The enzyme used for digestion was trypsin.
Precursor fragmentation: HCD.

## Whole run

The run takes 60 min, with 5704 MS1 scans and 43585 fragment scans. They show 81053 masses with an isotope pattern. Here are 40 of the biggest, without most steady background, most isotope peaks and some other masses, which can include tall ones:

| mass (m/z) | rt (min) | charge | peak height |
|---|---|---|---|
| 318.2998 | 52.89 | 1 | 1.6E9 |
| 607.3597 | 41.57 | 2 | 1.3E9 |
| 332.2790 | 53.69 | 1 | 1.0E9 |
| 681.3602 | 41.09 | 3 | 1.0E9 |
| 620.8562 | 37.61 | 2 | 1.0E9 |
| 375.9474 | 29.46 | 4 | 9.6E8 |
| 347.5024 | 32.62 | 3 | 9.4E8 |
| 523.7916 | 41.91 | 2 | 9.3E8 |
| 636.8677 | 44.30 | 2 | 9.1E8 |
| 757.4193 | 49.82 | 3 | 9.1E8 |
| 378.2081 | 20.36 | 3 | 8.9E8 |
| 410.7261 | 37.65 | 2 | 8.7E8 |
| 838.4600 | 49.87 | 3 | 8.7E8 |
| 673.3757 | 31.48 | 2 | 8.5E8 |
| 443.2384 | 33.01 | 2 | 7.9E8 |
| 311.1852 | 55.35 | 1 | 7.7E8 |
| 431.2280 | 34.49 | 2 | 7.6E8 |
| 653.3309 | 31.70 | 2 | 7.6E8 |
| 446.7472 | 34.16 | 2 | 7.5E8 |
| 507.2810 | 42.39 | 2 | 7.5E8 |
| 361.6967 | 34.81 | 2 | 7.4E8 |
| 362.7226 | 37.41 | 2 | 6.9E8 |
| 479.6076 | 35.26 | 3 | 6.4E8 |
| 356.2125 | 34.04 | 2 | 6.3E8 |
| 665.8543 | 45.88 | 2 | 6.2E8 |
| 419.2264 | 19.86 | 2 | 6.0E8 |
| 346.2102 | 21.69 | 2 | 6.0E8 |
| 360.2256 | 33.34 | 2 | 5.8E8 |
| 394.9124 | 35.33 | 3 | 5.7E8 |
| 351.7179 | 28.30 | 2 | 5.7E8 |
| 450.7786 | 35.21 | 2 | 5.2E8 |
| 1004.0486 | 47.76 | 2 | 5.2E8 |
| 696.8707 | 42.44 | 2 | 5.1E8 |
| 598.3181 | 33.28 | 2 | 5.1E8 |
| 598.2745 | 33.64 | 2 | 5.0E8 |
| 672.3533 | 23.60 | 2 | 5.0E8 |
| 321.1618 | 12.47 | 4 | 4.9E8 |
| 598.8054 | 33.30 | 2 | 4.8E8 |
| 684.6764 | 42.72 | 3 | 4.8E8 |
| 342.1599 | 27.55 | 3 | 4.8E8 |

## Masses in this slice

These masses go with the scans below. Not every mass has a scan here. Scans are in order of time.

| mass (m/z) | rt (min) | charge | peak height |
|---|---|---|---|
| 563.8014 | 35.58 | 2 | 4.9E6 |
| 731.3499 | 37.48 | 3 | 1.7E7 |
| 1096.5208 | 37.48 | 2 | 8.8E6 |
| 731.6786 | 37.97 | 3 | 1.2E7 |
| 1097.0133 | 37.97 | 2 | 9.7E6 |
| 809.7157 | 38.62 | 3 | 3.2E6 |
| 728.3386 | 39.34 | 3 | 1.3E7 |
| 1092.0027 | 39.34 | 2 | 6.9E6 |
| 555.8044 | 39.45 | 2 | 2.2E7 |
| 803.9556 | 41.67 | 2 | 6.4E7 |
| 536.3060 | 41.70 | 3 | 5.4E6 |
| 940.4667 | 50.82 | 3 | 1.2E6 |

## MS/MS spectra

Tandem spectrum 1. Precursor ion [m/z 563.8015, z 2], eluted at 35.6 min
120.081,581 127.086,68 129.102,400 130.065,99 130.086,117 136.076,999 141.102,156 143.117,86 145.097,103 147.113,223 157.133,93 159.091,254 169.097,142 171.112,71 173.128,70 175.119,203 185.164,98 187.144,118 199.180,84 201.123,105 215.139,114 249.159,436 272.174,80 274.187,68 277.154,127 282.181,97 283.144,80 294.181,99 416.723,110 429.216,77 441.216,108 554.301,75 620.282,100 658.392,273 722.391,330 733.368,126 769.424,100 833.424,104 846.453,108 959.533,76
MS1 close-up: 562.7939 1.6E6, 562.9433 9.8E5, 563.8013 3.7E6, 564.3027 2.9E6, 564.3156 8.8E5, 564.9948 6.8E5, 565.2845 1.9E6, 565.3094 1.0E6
Top hit: YLQPAIM(ox)FK
Conf.: 99%
Fragment matches:
120.081  F immonium
129.102  y1-18
130.086  y1-17
136.076  Y immonium
141.102  internal PA-28
147.113  y1
169.097  internal PA
249.159  a2
277.154  b2
282.181  internal PAI
294.181  y2
429.216  internal PAIM(ox)
441.216  y3
554.301  y4
658.392  y6-64
722.391  y6
769.424  b7-64
833.424  b7

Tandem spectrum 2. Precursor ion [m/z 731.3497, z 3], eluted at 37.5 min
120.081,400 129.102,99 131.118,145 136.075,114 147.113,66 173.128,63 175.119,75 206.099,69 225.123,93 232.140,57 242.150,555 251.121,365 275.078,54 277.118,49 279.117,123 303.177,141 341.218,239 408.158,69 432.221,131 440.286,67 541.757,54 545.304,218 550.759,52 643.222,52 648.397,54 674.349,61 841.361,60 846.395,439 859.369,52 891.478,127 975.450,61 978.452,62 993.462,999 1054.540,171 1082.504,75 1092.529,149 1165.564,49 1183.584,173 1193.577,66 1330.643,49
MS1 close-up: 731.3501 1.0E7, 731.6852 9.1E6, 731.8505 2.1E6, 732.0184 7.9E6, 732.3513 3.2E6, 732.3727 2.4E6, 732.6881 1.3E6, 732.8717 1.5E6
Top hit: LQVVNC(cam)NGNTVFDGELEAGR
Conf.: 99%
Fragment matches:
120.081  F immonium
175.119  y1
225.123  b2-17
232.140  y2
242.150  b2
275.078  internal NC(cam)
303.177  y3
341.218  b3
432.221  y4
440.286  b4
545.304  y5
674.349  y6
846.395  y8
975.450  y9-18
993.462  y9
1082.504  b10-18
1092.529  y10
1193.577  y11

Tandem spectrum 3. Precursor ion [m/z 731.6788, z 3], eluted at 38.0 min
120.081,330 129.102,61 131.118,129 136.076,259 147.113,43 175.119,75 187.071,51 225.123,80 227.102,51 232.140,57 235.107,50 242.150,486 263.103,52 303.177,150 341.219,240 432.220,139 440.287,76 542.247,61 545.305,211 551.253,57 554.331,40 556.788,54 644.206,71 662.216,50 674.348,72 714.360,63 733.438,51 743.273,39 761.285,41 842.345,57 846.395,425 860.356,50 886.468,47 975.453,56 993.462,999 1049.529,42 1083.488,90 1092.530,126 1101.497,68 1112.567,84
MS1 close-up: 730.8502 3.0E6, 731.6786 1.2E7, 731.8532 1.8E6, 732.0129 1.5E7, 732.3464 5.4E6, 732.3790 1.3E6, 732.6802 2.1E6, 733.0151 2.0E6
Compared with scan 2, this peptide measures about 0.99 Da heavier. Shared peaks include scan 2's y2, y3, y4, y5, y6, y8, y9 and y10.
Top hit: LQVVNC(cam)N(deam)GNTVFDGELEAGR
Conf.: 85%
Other possibilities: LQVVNC(cam)NGN(deam)TVFDGELEAGR 10%
Positional isomers that this scan does not fully resolve.
Fragment matches (first sequence):
120.081  F immonium
175.119  y1
187.071  internal GE
225.123  b2-17
232.140  y2
235.107  internal FD-28
242.150  b2
263.103  internal FD
303.177  y3
341.219  b3
432.220  y4
440.287  b4
545.305  y5
554.331  b5
674.348  y6
714.360  b6
846.395  y8
975.453  y9-18
993.462  y9
1083.488  b10-18
1092.530  y10
1101.497  b10

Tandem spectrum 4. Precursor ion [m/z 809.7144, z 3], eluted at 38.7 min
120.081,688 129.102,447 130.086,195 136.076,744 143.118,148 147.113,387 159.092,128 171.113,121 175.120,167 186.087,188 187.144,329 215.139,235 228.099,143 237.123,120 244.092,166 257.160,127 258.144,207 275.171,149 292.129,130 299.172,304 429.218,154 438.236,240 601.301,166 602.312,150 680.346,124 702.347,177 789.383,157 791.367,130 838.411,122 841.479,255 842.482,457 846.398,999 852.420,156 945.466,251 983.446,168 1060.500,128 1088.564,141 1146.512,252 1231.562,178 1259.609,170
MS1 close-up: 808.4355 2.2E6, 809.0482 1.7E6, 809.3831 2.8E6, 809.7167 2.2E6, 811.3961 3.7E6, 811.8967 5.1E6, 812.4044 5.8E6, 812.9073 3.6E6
Top hit: QGIFYATGINEGNDVGSTYYQK at M+2
Conf.: 50%
Other possibilities: QGIFYATGLNEGNDVGSTYYQK at M+2 50%
The sequence fits with Ile and with Leu.
Fragment matches (first sequence):
120.081  F immonium
129.102  y1-18
130.086  y1-17
136.076  Y immonium
143.118  internal GI-28
147.113  y1
171.113  internal GI
186.087  b2
244.092  internal NE
257.160  y2-18
258.144  y2-17
275.171  y2
292.129  internal YQ
299.172  b3
429.218  b4-17
438.236  y3
601.301  y4
680.346  b6
702.347  y5
789.383  y6
838.411  b8
846.398  y7
945.466  y8
1060.500  y9
1231.562  y11

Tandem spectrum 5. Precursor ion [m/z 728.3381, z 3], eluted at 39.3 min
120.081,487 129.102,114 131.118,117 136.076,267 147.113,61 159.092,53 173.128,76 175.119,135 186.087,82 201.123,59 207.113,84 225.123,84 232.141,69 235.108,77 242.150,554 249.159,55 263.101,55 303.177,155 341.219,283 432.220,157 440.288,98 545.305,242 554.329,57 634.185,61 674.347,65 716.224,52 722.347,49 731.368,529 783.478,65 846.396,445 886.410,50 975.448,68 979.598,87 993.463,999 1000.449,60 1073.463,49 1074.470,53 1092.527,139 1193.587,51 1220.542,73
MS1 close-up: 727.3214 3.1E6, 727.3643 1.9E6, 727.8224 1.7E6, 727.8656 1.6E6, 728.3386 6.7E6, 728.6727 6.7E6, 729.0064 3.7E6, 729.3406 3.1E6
Relative to scan 2, this peptide measures about 9.03 Da lighter. The peaks in common include scan 2's y3, y4, y5, y6, y8, y9, y10 and y11.
Top hit: LQVVNC(triox)NGNTVFDGELEAGR
Conf.: 85%
Fragment matches:
120.081  F immonium
173.128  internal TV-28
175.119  y1
201.123  internal TV
225.123  b2-17
232.141  y2
235.108  internal FD-28
242.150  b2
263.101  internal FD
303.177  y3
341.219  b3
432.220  y4
440.288  b4
545.305  y5
554.329  b5
674.347  y6
731.368  y7
846.396  y8
975.448  y9-18
993.463  y9
1073.463  b10-18
1074.470  b10-18 iso1
1092.527  y10
1193.587  y11

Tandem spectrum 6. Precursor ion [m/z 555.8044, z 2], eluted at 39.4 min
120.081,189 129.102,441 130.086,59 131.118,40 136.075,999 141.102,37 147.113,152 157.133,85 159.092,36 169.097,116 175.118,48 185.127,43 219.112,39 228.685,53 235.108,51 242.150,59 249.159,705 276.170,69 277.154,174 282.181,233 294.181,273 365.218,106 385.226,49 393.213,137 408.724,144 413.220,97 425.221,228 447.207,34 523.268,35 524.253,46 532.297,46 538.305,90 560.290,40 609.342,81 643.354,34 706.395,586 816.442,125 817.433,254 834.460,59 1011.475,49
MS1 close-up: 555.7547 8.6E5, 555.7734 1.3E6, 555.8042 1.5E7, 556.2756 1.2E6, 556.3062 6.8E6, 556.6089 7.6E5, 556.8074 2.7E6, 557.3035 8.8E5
Relative to scan 1, this peptide measures about 15.99 Da lighter. Recurring here: scan 1's b2, y1 and y2. Shifted by that mass: scan 1's b7 to 817.433, y3 to 425.221, y4 to 538.305, y6 to 706.395.
Top hit: YLQPAIMFK
Conf.: 99%
Fragment matches:
120.081  F immonium
129.102  y1-18
130.086  y1-17
136.075  Y immonium
141.102  internal PA-28
147.113  y1
157.133  internal AI-28
169.097  internal PA
185.127  internal AI
242.150  internal LQ
249.159  a2
276.170  y2-18
277.154  b2
282.181  internal PAI
294.181  y2
413.220  internal PAIM
425.221  y3
538.305  y4
560.290  internal PAIMF
609.342  y5
706.395  y6
817.433  b7
834.460  y7

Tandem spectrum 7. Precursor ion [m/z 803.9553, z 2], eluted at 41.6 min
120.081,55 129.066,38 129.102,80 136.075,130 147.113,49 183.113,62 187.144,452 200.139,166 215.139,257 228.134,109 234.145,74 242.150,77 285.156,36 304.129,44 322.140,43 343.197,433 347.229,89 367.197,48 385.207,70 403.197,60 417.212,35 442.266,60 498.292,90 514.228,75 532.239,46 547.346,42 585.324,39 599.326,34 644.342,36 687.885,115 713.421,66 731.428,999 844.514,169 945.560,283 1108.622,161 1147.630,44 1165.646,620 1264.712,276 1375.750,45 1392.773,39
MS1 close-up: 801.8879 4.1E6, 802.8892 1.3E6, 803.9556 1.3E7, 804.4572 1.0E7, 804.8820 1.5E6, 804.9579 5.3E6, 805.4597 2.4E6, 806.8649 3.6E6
Top hit: TLQVGYTIPSSILSK
Conf.: 99%
Fragment matches:
129.102  y1-18
136.075  Y immonium
147.113  y1
187.144  a2
200.139  internal QV-28
215.139  b2
228.134  internal QV
234.145  y2
242.150  internal LQ
285.156  internal QVG
304.129  internal GYT-18
322.140  internal GYT
343.197  b3
347.229  y3
385.207  internal IPSS
442.266  b4
498.292  internal PSSIL
547.346  y5
585.324  internal PSSILS
644.342  b6-18
687.885  y13-18^2
713.421  y7-18
731.428  y7
844.514  y8
945.560  y9
1108.622  y10
1147.630  y11-18
1165.646  y11
1264.712  y12
1375.750  y13-17
1392.773  y13

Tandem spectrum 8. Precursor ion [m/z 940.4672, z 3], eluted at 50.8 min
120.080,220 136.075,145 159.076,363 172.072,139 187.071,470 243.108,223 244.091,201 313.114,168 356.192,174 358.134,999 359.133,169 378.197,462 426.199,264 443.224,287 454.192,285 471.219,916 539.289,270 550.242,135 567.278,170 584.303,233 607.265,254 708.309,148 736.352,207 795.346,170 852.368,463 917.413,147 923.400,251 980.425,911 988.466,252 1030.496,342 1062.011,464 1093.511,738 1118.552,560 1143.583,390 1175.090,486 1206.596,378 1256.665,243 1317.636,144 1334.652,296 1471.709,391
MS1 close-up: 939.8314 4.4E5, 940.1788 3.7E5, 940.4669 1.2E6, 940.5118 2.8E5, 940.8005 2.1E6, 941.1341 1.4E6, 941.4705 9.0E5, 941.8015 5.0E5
Top hit: DAGNIILFFDEIHQILGAGSTGGDSGSK
Conf.: 99%
Fragment matches:
120.080  F immonium
159.076  a2
172.072  internal GN
187.071  b2
243.108  internal AGN
244.091  b3
356.192  internal AGNI
358.134  b4
378.197  y4
443.224  a5
454.192  b5-17
471.219  b5
550.242  y6
567.278  b6-17
584.303  b6
607.265  y7
708.309  y8
736.352  y16^2
795.346  y9
852.368  y10
923.400  y11
980.425  y12
988.466  y20^2
1062.011  y21^2
1093.511  y13
1118.552  y22^2
1175.090  y23^2
1206.596  y14
1317.636  y15-17
1334.652  y15
1471.709  y16

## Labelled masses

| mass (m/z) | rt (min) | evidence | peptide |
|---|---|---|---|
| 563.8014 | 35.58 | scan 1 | YLQPAIM(ox)FK |
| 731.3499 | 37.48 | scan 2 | LQVVNC(cam)NGNTVFDGELEAGR |
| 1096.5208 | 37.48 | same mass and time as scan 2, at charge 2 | LQVVNC(cam)NGNTVFDGELEAGR |
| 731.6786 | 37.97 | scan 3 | LQVVNC(cam)N(deam)GNTVFDGELEAGR (site uncertain) |
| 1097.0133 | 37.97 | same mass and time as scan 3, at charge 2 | LQVVNC(cam)N(deam)GNTVFDGELEAGR (site uncertain) |
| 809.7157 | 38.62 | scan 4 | QGIFYATGINEGNDVGSTYYQK at M+2 (I or L uncertain) |
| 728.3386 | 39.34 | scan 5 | LQVVNC(triox)NGNTVFDGELEAGR |
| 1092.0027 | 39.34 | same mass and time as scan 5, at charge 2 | LQVVNC(triox)NGNTVFDGELEAGR |
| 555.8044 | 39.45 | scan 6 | YLQPAIMFK |
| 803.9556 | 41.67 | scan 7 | TLQVGYTIPSSILSK |
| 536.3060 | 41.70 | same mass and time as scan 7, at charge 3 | TLQVGYTIPSSILSK |
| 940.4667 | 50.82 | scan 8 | DAGNIILFFDEIHQILGAGSTGGDSGSK |